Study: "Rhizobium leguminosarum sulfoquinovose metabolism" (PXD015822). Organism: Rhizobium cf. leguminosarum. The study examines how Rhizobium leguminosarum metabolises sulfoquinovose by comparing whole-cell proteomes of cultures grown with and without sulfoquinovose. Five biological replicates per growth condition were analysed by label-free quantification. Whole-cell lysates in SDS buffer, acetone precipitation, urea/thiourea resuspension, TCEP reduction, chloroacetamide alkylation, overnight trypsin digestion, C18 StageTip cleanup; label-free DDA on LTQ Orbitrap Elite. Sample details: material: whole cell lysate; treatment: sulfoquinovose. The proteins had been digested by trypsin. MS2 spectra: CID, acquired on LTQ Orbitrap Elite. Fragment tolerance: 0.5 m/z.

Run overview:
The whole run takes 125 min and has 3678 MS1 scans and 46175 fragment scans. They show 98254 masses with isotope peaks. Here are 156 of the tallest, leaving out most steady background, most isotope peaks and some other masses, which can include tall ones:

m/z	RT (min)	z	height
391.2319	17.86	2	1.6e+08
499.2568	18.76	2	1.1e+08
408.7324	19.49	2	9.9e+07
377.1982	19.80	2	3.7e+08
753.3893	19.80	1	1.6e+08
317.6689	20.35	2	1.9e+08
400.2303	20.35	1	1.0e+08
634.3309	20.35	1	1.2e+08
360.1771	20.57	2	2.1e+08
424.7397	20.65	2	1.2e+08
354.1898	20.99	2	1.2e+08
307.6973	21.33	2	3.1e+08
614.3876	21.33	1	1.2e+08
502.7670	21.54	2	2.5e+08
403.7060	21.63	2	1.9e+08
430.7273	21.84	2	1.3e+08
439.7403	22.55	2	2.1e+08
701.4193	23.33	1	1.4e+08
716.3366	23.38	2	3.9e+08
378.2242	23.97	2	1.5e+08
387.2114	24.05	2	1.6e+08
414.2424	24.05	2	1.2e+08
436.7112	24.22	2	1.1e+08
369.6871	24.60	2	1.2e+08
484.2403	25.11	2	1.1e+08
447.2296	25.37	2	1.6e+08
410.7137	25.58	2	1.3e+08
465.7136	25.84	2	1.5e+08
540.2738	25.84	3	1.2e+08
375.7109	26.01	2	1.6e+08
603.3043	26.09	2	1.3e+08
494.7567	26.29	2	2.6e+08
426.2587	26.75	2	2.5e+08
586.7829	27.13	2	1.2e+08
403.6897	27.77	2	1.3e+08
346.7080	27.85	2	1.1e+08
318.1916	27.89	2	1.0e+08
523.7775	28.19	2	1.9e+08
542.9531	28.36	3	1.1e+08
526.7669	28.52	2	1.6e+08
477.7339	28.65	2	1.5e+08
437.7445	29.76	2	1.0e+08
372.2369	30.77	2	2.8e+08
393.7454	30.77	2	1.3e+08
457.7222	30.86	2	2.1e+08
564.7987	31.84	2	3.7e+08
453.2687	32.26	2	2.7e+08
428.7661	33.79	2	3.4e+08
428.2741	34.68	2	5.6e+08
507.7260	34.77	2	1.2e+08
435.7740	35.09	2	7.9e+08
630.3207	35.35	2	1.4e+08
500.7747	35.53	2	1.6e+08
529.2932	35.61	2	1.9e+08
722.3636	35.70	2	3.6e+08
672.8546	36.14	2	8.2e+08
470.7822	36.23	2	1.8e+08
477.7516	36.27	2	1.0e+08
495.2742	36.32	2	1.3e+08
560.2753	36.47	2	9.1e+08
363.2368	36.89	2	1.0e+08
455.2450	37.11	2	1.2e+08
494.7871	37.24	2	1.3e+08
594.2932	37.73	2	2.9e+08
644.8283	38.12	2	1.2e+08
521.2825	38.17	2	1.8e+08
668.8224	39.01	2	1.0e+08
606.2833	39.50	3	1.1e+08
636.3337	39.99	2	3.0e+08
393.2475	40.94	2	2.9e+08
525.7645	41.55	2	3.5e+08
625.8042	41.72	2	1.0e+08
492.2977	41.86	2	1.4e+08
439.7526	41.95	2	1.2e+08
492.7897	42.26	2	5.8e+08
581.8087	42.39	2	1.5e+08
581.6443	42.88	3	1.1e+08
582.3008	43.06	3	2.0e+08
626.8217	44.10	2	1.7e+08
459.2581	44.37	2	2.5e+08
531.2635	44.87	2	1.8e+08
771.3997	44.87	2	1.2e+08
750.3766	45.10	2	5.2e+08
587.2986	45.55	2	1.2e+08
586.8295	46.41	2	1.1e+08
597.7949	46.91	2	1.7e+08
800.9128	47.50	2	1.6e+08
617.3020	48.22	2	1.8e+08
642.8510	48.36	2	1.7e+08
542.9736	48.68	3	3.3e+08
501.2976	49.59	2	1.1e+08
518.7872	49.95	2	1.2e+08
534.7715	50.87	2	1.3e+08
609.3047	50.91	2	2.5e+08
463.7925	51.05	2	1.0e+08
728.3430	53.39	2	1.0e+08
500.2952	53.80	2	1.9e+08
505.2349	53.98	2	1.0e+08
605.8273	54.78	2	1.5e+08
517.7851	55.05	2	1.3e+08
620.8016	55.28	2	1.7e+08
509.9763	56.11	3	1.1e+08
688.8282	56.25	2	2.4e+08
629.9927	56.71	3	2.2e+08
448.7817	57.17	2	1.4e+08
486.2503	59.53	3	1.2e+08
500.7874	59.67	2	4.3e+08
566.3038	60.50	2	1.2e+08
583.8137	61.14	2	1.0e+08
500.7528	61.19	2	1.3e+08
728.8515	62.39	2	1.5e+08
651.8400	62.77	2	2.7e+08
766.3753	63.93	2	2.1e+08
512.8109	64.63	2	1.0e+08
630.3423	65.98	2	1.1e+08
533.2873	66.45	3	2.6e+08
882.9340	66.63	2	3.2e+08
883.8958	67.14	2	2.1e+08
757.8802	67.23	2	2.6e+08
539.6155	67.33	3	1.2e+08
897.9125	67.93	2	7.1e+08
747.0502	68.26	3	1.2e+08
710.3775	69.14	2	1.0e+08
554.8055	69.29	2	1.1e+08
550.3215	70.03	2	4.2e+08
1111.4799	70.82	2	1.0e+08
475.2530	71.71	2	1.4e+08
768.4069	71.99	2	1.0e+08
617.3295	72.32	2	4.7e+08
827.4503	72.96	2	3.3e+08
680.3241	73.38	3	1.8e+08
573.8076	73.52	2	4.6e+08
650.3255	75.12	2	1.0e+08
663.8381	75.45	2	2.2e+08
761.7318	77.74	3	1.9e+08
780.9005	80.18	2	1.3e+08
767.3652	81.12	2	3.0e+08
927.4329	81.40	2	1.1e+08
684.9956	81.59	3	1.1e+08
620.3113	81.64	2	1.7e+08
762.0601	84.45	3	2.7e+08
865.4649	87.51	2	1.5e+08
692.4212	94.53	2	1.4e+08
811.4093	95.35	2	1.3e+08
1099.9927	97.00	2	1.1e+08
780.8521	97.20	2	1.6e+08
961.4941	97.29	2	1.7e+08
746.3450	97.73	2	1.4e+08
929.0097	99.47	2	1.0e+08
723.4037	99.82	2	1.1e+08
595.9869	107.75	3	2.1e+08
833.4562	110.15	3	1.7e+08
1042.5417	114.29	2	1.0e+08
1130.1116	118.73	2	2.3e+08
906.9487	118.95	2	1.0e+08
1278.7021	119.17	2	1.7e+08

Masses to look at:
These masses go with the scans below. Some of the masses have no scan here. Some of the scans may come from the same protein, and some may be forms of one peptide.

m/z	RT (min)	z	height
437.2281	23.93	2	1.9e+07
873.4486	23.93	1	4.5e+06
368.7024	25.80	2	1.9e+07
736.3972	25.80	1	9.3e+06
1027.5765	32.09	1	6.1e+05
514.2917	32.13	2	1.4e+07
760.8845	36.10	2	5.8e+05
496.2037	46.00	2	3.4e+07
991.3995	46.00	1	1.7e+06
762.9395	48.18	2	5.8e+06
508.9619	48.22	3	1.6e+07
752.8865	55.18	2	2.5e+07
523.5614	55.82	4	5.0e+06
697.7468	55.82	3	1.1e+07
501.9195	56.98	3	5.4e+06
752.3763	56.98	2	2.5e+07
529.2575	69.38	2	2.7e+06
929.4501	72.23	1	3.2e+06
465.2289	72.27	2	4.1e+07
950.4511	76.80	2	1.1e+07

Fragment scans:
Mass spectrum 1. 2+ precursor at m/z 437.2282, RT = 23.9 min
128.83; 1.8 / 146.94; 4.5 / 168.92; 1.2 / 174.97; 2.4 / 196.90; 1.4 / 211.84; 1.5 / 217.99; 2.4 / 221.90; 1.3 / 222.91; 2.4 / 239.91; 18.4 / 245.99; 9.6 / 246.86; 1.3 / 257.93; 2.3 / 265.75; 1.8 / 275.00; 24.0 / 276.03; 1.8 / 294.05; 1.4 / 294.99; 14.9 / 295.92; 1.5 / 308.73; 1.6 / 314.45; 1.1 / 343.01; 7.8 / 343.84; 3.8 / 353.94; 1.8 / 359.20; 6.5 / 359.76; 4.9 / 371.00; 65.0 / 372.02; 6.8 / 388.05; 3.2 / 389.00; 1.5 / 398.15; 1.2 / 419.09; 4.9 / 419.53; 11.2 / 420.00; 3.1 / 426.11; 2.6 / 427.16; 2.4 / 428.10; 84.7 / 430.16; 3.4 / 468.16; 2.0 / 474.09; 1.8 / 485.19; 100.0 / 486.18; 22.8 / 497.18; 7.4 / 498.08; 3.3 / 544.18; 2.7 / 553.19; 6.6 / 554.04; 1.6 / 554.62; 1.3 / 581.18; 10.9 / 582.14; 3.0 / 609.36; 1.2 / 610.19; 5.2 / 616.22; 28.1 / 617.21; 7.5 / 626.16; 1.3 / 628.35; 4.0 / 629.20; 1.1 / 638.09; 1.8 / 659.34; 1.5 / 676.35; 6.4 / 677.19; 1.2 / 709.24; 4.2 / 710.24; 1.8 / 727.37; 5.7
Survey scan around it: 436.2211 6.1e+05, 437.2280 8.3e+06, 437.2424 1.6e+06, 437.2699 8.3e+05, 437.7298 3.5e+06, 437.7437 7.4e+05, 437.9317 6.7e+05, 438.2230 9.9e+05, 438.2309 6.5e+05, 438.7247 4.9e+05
ID: EQMPIGAK (confidence 99%)
From: Large ribosomal subunit protein uL5 (rplE, B5ZYU7, Rhizobium leguminosarum)
Peak labels: y1 at 146.94; y2 at 217.99; y3 at 275.00; y4 at 388.05; y5 at 485.19; y6 at 616.22; b2-18 at 239.91; b3-18 at 371.00; b5-18 at 581.18; b7-18 at 709.24; parent-18^2 at 428.10; y6+i at 617.21

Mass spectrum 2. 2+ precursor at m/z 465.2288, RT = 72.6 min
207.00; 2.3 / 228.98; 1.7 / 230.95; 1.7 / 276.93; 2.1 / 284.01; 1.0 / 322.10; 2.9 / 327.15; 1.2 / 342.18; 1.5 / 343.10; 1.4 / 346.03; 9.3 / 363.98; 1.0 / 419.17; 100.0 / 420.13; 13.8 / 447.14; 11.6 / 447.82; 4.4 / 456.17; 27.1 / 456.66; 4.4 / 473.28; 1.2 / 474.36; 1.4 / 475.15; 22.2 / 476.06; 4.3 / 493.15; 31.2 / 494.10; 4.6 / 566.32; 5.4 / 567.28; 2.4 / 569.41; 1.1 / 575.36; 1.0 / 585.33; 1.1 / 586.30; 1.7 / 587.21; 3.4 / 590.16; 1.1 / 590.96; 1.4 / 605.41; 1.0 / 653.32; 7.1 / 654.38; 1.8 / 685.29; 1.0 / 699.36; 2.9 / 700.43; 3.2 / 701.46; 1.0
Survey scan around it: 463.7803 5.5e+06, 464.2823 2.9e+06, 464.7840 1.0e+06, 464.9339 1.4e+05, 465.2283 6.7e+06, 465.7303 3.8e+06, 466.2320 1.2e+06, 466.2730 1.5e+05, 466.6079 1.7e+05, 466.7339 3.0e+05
ID: EFSFPFR (confidence 95%)
From: Large ribosomal subunit protein uL5 (rplE, B5ZYU7, Rhizobium leguminosarum)
Peak labels: y2 at 322.10; y3 at 419.17; y4 at 566.32; y5 at 653.32; b2 at 276.93; b3-18 at 346.03; b4-18 at 493.15; parent-18^2 at 456.17; y3+i at 420.13; b4-18+i at 494.10; y4+i at 567.28; y5+i at 654.38

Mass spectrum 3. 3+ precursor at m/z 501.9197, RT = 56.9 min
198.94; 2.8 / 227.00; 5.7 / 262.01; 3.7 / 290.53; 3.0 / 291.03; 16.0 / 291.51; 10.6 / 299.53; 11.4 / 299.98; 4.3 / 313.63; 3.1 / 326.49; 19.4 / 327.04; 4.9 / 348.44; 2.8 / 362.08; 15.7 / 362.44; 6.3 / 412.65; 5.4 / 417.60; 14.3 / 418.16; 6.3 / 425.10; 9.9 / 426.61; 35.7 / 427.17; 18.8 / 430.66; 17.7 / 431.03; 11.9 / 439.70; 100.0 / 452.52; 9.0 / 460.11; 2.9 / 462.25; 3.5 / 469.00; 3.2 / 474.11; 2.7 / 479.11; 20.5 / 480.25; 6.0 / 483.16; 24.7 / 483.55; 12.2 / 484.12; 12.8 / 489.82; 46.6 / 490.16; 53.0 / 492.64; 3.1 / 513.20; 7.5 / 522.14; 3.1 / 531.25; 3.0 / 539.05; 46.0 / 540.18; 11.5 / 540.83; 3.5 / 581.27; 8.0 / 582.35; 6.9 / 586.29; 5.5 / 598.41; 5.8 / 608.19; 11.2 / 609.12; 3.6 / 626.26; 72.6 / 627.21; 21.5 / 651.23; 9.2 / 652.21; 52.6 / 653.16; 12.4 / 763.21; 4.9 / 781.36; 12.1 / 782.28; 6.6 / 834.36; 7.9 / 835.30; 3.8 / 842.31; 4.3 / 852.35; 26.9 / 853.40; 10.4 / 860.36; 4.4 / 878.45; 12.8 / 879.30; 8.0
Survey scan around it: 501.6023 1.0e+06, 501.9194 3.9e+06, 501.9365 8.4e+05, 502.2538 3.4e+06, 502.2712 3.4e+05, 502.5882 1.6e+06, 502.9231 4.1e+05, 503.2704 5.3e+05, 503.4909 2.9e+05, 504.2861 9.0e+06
ID: EHIVFPEINYDK (confidence 99%)
From: a variant or close relative of Large ribosomal subunit protein uL5 (rplE, B5ZYU7, Rhizobium leguminosarum)
Peak labels: y2 at 262.01; y3 at 425.10; y4 at 539.05; y5 at 652.21; y6 at 781.36; y7 at 878.45; y7^2 at 439.70; y8^2 at 513.20; b4 at 479.11; b5 at 626.26; b7 at 852.35; b7^2 at 426.61; b8^2 at 483.16; y4-17 at 522.14; y7-18^2 at 430.66; b5-18 at 608.19; b7-18 at 834.36; b7-18^2 at 417.60; b6^2 or b3-18 at 362.08; b4+i at 480.25; b5-18+i at 609.12; b5+i at 627.21; y5+i at 653.16; y6+i at 782.28; b7-18+i at 835.30; b7+i at 853.40; y7+i at 879.30

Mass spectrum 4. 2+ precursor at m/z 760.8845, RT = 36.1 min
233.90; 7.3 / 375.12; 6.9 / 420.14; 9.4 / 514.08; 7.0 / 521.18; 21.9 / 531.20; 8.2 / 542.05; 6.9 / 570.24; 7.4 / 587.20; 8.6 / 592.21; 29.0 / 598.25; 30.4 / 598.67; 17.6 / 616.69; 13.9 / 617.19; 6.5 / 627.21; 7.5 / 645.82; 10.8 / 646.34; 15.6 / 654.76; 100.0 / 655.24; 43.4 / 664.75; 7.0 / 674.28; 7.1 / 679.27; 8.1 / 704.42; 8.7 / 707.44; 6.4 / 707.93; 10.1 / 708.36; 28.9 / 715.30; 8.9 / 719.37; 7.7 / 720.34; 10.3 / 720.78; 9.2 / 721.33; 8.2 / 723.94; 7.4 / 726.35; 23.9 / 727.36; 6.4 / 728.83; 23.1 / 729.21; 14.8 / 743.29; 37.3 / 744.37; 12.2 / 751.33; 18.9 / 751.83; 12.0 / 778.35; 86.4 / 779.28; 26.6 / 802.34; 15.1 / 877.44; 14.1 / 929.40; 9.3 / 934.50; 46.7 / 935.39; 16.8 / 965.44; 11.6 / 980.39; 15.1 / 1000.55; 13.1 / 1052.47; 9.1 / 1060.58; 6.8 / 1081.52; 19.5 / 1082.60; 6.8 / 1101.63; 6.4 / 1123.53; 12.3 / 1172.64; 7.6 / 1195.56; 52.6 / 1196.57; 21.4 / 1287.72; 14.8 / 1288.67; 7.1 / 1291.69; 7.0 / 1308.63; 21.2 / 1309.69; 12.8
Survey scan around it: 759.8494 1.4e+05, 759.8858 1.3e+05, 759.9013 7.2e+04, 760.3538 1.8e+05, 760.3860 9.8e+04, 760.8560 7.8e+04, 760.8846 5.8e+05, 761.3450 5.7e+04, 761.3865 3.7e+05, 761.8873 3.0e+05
ID: IVINM(+15.99)GVGEATADSK (confidence 99%)
From: Large ribosomal subunit protein uL5 (rplE, B5ZYU7, Rhizobium leguminosarum)
Peak labels: y4 at 420.14; y5 at 521.18; y6 at 592.21; y7 at 721.33; y8 at 778.35; y9 at 877.44; y10 at 934.50; y11 at 1081.52; y12 at 1195.56; y12^2 at 598.25; y13 at 1308.63; y13^2 at 654.76; b5 at 587.20; b7 at 743.29; b9 at 929.40; b10 at 1000.55; b11 at 1101.63; b12 at 1172.64; b13 at 1287.72; y13-17 at 1291.69; y13-18^2 at 645.82; b5-17 at 570.24; b6-17 at 627.21; b7-17 at 726.35; y14^2 or y7-17 at 704.42; parent-18^2 at 751.83; b7-17+i at 727.36; b7+i at 744.37; y8+i at 779.28; y10+i at 935.39; y11+i at 1082.60; y12+i at 1196.57; b13+i at 1288.67; y13+i at 1309.69

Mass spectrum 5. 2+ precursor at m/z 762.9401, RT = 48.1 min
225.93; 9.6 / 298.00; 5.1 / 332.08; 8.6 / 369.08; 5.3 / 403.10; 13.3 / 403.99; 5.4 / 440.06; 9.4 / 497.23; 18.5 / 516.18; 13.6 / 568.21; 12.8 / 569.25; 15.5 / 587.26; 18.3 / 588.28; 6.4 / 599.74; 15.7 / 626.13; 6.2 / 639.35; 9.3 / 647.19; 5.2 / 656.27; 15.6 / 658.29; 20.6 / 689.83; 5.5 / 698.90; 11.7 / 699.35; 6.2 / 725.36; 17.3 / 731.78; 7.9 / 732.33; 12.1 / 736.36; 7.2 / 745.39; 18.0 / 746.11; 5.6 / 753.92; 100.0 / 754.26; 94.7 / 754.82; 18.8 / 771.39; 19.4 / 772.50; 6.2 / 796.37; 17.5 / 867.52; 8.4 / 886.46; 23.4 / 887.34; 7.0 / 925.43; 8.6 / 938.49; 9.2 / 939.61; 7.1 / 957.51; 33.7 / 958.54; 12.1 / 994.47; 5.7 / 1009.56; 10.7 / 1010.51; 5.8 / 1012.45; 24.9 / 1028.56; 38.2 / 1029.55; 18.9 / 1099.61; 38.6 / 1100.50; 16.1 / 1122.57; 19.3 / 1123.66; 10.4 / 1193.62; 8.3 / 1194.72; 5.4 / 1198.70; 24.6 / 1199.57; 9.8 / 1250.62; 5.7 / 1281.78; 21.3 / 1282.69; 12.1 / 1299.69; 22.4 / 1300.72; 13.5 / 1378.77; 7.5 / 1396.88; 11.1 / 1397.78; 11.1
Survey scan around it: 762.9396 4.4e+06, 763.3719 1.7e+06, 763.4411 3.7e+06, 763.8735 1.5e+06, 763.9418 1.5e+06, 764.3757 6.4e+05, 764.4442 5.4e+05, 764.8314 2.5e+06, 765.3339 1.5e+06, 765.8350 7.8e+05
ID: KPTVAAADLAAIAGQK (confidence 99%)
From: Large ribosomal subunit protein uL5 (rplE, B5ZYU7, Rhizobium leguminosarum)
Peak labels: y3 at 332.08; y4 at 403.10; y5 at 516.18; y6 at 587.26; y7 at 658.29; y8 at 771.39; y9 at 886.46; y10 at 957.51; y11 at 1028.56; y12 at 1099.61; y13 at 1198.70; y13^2 at 599.74; y14 at 1299.69; y15^2 at 698.90; b5 at 497.23; b6 at 568.21; b7 at 639.35; b9 at 867.52; b10 at 938.49; b11 at 1009.56; b12 at 1122.57; b13 at 1193.62; b14 at 1250.62; y6-18 at 569.25; b8-18 at 736.36; parent-18^2 at 753.92; y6+i at 588.28; y8+i at 772.50; y9+i at 887.34; b10+i at 939.61; y10+i at 958.54; y11+i at 1029.55; y12+i at 1100.50; b12+i at 1123.66; b13+i at 1194.72; y13+i at 1199.57; y14+i at 1300.72

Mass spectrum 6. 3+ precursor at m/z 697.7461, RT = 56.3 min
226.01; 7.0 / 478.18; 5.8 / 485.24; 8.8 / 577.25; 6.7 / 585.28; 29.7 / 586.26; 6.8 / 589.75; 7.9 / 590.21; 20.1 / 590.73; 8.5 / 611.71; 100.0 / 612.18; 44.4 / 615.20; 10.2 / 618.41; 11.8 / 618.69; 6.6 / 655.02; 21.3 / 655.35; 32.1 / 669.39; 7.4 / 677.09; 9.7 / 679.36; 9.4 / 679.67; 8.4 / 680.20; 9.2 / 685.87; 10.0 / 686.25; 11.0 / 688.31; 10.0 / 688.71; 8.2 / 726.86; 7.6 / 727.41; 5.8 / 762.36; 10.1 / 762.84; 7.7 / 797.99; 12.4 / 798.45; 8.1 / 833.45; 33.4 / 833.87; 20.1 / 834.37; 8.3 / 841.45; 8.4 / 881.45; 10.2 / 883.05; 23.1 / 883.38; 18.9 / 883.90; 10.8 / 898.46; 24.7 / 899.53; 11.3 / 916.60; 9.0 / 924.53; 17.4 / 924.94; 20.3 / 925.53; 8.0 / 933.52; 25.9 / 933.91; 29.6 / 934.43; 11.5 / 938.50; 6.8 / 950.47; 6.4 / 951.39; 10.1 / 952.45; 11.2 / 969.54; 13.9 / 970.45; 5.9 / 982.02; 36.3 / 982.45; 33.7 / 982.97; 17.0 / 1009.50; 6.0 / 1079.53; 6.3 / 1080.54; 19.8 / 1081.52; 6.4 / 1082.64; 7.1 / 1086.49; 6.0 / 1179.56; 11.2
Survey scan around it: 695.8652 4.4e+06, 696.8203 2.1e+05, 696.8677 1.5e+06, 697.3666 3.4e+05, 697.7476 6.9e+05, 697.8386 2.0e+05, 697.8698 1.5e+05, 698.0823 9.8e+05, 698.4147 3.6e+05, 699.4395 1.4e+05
Against scan 5, the neutral mass is about 566.35 Da heavier. Shared peaks include that scan's b10 and b11. Moved by the same mass, divided by the ion's charge: scan 5's y3 to 898.46 (y8 here), y4 to 969.54 (y9 here), y5 to 1082.64 (y10 here), y13^2 to 883.05 (y18^2 here), y15^2 to 982.02 (y20^2 here).
ID: KPTVAAADLAAIAGQKPVITR (confidence 99%)
From: Large ribosomal subunit protein uL5 (rplE, B5ZYU7, Rhizobium leguminosarum)
Peak labels: y5 at 585.28; y7 at 841.45; y8 at 898.46; y9 at 969.54; y10 at 1082.64; y11^2 at 577.25; y13^2 at 669.39; y14^2 at 726.86; y15^2 at 762.36; y16^2 at 797.99; y17^2 at 833.45; y18^2 at 883.05; y19^2 at 933.91; y20^2 at 982.02; y20^3 at 655.35; b2 at 226.01; b10 at 938.50; b11 at 1009.50; y8-17 at 881.45; y9-17 at 952.45; y9^2 or y14^3 at 485.24; y5+i at 586.26; y8+i at 899.53; y9+i at 970.45

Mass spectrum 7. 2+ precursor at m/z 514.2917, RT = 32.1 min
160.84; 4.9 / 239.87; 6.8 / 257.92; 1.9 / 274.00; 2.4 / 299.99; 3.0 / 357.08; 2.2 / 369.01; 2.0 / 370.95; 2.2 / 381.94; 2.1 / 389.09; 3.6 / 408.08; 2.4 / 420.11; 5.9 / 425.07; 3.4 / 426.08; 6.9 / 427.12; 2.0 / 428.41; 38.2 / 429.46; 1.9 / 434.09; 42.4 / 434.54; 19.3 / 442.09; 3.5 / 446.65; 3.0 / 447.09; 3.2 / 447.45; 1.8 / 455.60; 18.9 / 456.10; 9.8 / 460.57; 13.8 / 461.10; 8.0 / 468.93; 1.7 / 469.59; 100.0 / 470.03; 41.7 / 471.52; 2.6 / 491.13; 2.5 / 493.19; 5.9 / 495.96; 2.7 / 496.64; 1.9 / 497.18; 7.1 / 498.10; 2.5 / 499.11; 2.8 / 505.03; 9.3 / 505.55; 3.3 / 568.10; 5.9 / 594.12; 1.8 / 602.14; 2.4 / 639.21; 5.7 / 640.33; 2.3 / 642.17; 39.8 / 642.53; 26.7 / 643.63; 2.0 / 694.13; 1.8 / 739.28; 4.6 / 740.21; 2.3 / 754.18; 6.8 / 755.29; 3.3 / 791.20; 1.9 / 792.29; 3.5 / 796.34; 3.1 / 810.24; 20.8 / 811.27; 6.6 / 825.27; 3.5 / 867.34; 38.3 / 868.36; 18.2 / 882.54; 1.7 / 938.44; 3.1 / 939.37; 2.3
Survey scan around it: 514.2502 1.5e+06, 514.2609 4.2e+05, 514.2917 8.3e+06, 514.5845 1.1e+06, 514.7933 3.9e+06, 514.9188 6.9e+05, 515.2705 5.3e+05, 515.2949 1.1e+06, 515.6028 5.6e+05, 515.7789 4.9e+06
Compared with scan 5, the neutral mass is about 497.30 Da lighter. Recurring here: scan 5's b5, b6, b7, b9 and b10. Moved by the same mass: scan 5's y7 to 160.84 (y2 here), y8 to 274.00 (y3 here), y9 to 389.09 (y4 here), y12 to 602.14 (y7 here).
ID: KPTVAAADLAA (confidence 99%)
From: Large ribosomal subunit protein uL5 (rplE, B5ZYU7, Rhizobium leguminosarum)
Peak labels: y2 at 160.84; y3 at 274.00; y4 at 389.09; y7 at 602.14; b4 at 426.08; b5 at 497.18; b6 at 568.10; b7 at 639.21; b8 at 754.18; b9 at 867.34; b9^2 at 434.09; b10 at 938.44; b10^2 at 469.59; y4-18 at 370.95; y5-18 at 442.09; b4-18 at 408.08; parent-18^2 at 505.03; b4+i at 427.12; b5+i at 498.10; b7+i at 640.33; b8+i at 755.29; b9+i at 868.36; b10+i at 939.37

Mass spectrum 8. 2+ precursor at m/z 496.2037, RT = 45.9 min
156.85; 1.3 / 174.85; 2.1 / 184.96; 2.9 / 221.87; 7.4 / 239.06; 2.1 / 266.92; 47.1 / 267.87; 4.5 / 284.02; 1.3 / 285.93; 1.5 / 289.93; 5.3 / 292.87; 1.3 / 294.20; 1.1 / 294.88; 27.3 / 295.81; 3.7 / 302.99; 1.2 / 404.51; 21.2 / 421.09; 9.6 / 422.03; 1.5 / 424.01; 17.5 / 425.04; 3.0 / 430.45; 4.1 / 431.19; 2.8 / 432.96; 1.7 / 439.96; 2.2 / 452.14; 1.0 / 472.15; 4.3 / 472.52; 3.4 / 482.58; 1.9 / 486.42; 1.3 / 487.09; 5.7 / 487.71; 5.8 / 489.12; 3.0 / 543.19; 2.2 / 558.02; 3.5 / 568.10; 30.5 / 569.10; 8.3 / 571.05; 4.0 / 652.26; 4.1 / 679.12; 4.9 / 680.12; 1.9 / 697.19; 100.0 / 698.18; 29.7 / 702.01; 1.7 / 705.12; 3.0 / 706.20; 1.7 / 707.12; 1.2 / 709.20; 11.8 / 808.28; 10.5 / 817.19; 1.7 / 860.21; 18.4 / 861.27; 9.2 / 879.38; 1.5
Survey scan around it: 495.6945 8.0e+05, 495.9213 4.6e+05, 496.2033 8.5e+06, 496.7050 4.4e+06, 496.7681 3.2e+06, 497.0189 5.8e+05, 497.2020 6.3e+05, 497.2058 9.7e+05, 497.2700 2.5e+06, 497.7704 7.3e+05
ID: MYEFMDR (confidence 99%)
From: a variant or close relative of Large ribosomal subunit protein uL5 (rplE, B5ZYU7, Rhizobium leguminosarum)
Peak labels: y1 at 174.85; y2 at 289.93; y3 at 421.09; y4 at 568.10; y5 at 697.19; y6 at 860.21; b2 at 294.88; b3 at 424.01; b4 at 571.05; b6 at 817.19; y5-18 at 679.12; a2 at 266.92; a4 at 543.19; parent-18^2 at 487.09; y3+i at 422.03; b3+i at 425.04; y4+i at 569.10; y5+i at 698.18; y6+i at 861.27

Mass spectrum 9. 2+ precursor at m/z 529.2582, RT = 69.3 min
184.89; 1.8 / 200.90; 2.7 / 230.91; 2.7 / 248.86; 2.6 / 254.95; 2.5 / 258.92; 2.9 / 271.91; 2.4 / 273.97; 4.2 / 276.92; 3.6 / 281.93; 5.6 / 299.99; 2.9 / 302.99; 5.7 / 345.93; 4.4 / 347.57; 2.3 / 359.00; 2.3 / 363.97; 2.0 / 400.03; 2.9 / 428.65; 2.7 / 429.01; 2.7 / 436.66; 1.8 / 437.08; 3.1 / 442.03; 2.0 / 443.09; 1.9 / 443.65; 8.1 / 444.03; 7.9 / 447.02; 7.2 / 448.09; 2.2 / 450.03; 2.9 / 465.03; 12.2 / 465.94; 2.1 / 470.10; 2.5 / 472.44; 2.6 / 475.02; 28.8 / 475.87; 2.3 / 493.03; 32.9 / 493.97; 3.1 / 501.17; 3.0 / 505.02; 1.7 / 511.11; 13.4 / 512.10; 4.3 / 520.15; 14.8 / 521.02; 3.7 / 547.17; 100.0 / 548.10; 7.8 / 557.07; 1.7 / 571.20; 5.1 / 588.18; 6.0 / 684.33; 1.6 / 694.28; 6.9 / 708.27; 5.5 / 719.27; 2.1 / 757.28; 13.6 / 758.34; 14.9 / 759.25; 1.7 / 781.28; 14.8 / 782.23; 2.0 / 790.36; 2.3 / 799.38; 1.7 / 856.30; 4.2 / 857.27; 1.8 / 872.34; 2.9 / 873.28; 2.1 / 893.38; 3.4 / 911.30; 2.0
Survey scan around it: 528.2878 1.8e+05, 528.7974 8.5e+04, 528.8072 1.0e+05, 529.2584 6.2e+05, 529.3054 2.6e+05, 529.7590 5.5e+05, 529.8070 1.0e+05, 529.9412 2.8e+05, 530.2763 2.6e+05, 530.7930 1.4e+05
Compared with scan 2, this peptide measures about 128.06 Da heavier. Recurring here: scan 2's b2. Shifted by that mass: scan 2's y3 to 547.17 (y4 here), y4 to 694.28 (y5 here), y5 to 781.28 (y6 here).
ID: EFSFPFRQ (confidence 99%)
From: Large ribosomal subunit protein uL5 (rplE, B5ZYU7, Rhizobium leguminosarum)
Peak labels: y2 at 302.99; y4 at 547.17; y5 at 694.28; y5^2 at 347.57; y6 at 781.28; y7^2 at 465.03; b2 at 276.92; b3 at 363.97; b4 at 511.11; b2-18 at 258.92; b3-18 at 345.93; b4-18 at 493.03; b7-18 at 893.38; parent-18^2 at 520.15; b4-18+i at 493.97; b4+i at 512.10; y4+i at 548.10; y6+i at 782.23

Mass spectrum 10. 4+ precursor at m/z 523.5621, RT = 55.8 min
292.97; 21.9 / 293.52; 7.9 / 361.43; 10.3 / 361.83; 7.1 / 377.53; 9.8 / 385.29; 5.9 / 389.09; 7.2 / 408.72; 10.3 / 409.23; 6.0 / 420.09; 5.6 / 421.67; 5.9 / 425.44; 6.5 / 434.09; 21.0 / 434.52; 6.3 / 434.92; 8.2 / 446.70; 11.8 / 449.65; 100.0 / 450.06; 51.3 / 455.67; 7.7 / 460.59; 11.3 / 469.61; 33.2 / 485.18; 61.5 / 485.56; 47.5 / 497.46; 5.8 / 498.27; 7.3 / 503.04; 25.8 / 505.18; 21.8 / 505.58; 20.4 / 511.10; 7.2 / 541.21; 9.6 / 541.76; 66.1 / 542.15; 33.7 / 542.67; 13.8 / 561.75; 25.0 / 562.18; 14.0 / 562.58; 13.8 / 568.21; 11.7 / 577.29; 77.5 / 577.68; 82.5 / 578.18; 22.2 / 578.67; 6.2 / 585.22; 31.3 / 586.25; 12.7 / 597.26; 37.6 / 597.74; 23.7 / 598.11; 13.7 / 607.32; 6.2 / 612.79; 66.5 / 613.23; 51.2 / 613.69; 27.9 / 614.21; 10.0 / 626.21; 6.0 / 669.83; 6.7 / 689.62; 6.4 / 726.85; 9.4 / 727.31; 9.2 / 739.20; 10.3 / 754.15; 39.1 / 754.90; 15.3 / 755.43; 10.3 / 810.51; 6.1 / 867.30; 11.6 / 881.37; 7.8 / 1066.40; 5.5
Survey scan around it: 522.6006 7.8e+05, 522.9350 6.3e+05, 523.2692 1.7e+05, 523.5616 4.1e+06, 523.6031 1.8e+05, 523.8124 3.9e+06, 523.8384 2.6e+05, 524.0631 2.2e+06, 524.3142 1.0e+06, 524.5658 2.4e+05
Same neutral mass as scan 6, at another charge and at about the same time. Recurring here: scan 6's y5, y11^2 and y14^2.
ID: KPTVAAADLAAIAGQKPVITR (confidence 99%)
From: Large ribosomal subunit protein uL5 (rplE, B5ZYU7, Rhizobium leguminosarum)
Peak labels: y3 at 389.09; y5 at 585.22; y8^2 at 449.65; y10^2 at 541.76; y11^2 at 577.68; y11^3 at 385.29; y12^2 at 612.79; y13^3 at 446.70; y14^2 at 726.85; b8^2 at 377.53; b9 at 867.30; b9^2 at 434.09; b10^2 at 469.61; b11^2 at 505.18; b12^2 at 561.75; b13^2 at 597.26; b15^2 at 689.62; y8-17 at 881.37; y14^3 or y9^2 at 485.18; b16^2 or b8 at 754.15; y5+i at 586.25

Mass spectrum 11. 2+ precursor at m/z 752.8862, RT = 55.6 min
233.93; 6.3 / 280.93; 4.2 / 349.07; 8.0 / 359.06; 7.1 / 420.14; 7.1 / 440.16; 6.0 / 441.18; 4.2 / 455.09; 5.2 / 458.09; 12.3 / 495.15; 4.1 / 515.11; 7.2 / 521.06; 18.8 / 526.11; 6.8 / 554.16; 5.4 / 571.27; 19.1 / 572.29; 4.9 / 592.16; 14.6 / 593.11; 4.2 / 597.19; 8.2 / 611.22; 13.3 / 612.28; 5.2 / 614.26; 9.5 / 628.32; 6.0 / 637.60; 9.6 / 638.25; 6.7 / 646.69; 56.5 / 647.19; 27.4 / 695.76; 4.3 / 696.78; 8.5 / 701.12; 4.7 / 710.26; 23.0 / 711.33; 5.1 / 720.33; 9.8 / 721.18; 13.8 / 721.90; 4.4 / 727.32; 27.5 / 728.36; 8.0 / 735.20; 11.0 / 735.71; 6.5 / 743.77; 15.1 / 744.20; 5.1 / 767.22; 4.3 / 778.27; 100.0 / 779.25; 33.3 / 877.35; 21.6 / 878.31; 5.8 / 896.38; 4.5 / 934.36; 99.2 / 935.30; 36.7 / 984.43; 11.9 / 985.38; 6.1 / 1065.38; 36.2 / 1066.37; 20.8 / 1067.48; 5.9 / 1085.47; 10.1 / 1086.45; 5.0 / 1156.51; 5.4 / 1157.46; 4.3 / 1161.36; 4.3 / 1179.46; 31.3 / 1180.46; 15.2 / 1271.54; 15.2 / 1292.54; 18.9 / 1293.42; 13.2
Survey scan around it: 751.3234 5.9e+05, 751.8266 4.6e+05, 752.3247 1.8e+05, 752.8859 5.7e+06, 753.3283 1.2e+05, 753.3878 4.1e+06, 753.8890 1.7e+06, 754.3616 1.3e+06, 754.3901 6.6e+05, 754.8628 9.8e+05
Relative to scan 4, the neutral mass is about 16.00 Da lighter. Recurring here: that scan's y4, y5, y6, y7, y8, y9 and y10. Shifted by that mass: scan 4's b5 to 571.27, b7 to 727.32, b10 to 984.43, b11 to 1085.47, b12 to 1156.51.
ID: IVINMGVGEATADSK (confidence 99%)
From: Large ribosomal subunit protein uL5 (rplE, B5ZYU7, Rhizobium leguminosarum)
Peak labels: y2 at 233.93; y3 at 349.07; y4 at 420.14; y5 at 521.06; y6 at 592.16; y7 at 721.18; y8 at 778.27; y9 at 877.35; y10 at 934.36; y11 at 1065.38; y12 at 1179.46; y13 at 1292.54; y13^2 at 646.69; y14^2 at 696.78; b4 at 440.16; b5 at 571.27; b6 at 628.32; b7 at 727.32; b10 at 984.43; b11 at 1085.47; b12 at 1156.51; b13 at 1271.54; y12-18 at 1161.36; b5-17 at 554.16; b6-17 at 611.22; b7-17 at 710.26; b9-17 at 896.38; parent-18^2 at 743.77; b5+i at 572.29; y6+i at 593.11; b6-17+i at 612.28; b7-17+i at 711.33; b7+i at 728.36; y8+i at 779.25; y9+i at 878.31; y10+i at 935.30; b10+i at 985.38; y11+i at 1066.37; b11+i at 1086.45; b12+i at 1157.46; y12+i at 1180.46; y13+i at 1293.42

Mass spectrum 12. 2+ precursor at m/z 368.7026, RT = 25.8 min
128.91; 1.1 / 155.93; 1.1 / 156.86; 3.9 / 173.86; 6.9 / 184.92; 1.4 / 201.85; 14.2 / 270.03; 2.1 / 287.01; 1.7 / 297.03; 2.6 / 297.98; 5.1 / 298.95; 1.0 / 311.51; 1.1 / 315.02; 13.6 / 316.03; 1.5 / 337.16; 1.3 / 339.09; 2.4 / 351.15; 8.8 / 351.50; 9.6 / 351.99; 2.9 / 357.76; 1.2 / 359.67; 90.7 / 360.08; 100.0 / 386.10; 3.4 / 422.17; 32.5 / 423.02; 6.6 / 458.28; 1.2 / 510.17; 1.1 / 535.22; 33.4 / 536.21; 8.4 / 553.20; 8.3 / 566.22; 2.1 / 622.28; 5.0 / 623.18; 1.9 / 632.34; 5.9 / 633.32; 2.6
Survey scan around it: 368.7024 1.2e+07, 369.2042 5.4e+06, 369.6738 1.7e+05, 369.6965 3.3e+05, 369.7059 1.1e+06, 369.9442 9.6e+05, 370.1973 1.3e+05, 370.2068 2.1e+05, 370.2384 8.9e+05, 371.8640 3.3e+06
ID: NSIAGFK (confidence 95%)
From: Large ribosomal subunit protein uL5 (rplE, B5ZYU7, Rhizobium leguminosarum)
Peak labels: y3 at 351.15; y4 at 422.17; y5 at 535.22; y6 at 622.28; b2 at 201.85; b3 at 315.02; b4 at 386.10; b3-18 at 297.03; b3-17 at 297.98; parent-18^2 at 360.08; y4+i at 423.02; y5+i at 536.21; y6+i at 623.18

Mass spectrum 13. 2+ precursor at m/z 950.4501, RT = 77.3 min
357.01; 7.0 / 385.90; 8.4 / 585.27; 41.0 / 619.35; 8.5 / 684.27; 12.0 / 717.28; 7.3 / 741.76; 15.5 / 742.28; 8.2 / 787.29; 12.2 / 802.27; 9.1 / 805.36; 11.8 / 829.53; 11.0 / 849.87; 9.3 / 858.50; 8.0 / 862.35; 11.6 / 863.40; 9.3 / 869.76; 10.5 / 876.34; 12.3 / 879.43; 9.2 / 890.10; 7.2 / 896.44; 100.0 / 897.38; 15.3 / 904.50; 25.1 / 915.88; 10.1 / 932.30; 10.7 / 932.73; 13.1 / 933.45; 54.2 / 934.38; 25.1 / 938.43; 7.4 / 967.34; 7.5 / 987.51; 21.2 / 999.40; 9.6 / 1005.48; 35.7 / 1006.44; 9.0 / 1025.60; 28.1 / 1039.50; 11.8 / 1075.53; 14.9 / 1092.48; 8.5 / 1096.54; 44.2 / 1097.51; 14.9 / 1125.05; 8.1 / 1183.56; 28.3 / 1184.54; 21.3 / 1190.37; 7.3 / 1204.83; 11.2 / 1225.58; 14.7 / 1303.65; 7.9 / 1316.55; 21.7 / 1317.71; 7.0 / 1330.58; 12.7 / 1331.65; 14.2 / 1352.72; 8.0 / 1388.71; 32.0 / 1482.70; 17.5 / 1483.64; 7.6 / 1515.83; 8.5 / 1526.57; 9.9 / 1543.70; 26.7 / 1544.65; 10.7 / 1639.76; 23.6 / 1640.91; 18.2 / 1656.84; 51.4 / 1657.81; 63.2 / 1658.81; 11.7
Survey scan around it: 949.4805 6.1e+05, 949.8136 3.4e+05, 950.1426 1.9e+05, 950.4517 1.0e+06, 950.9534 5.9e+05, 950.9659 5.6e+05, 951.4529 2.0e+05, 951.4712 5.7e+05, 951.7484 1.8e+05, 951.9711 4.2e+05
ID: ALQEQFSYANEMMIPK (confidence 99%)
From: a variant or close relative of Large ribosomal subunit protein uL5 (rplE, B5ZYU7, Rhizobium leguminosarum)
Peak labels: y5 at 619.35; y7 at 862.35; y8 at 933.45; y9 at 1096.54; y10 at 1183.56; y11 at 1330.58; y14^2 at 858.50; b6 at 717.28; b8 at 967.34; b13 at 1543.70; b14 at 1656.84; b7-17 at 787.29; b13-17 at 1526.57; b14-17 at 1639.76; y8+i at 934.38; y9+i at 1097.51; y10+i at 1184.54; b13+i at 1544.65; b14-17+i at 1640.91; b14+i at 1657.81

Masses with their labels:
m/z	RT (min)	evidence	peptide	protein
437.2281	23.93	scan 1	EQMPIGAK	rplE
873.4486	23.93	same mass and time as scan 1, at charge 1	EQMPIGAK	rplE
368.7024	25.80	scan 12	NSIAGFK	rplE
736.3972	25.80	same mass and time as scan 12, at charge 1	NSIAGFK	rplE
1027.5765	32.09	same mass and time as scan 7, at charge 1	KPTVAAADLAA	rplE
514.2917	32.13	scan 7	KPTVAAADLAA	rplE
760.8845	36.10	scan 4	IVINM(+15.99)GVGEATADSK	rplE
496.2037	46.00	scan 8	MYEFMDR	a variant or close relative of rplE
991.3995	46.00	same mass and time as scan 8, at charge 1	MYEFMDR	a variant or close relative of rplE
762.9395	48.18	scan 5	KPTVAAADLAAIAGQK	rplE
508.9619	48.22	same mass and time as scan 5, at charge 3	KPTVAAADLAAIAGQK	rplE
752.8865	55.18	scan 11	IVINMGVGEATADSK	rplE
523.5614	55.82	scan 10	KPTVAAADLAAIAGQKPVITR	rplE
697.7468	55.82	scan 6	KPTVAAADLAAIAGQKPVITR	rplE
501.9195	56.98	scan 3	EHIVFPEINYDK	a variant or close relative of rplE
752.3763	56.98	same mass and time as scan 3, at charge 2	EHIVFPEINYDK	a variant or close relative of rplE
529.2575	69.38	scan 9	EFSFPFRQ	rplE
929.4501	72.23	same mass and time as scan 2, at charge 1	EFSFPFR	rplE
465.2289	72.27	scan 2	EFSFPFR	rplE
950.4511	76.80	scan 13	ALQEQFSYANEMMIPK	a variant or close relative of rplE

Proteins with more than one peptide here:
- Scans 1, 2, 3, 4, 5, 6, 7, 8, 9, 10, 11, 12 and 13: 11 peptides of Large ribosomal subunit protein uL5 (rplE, B5ZYU7, Rhizobium leguminosarum) or of its close relatives.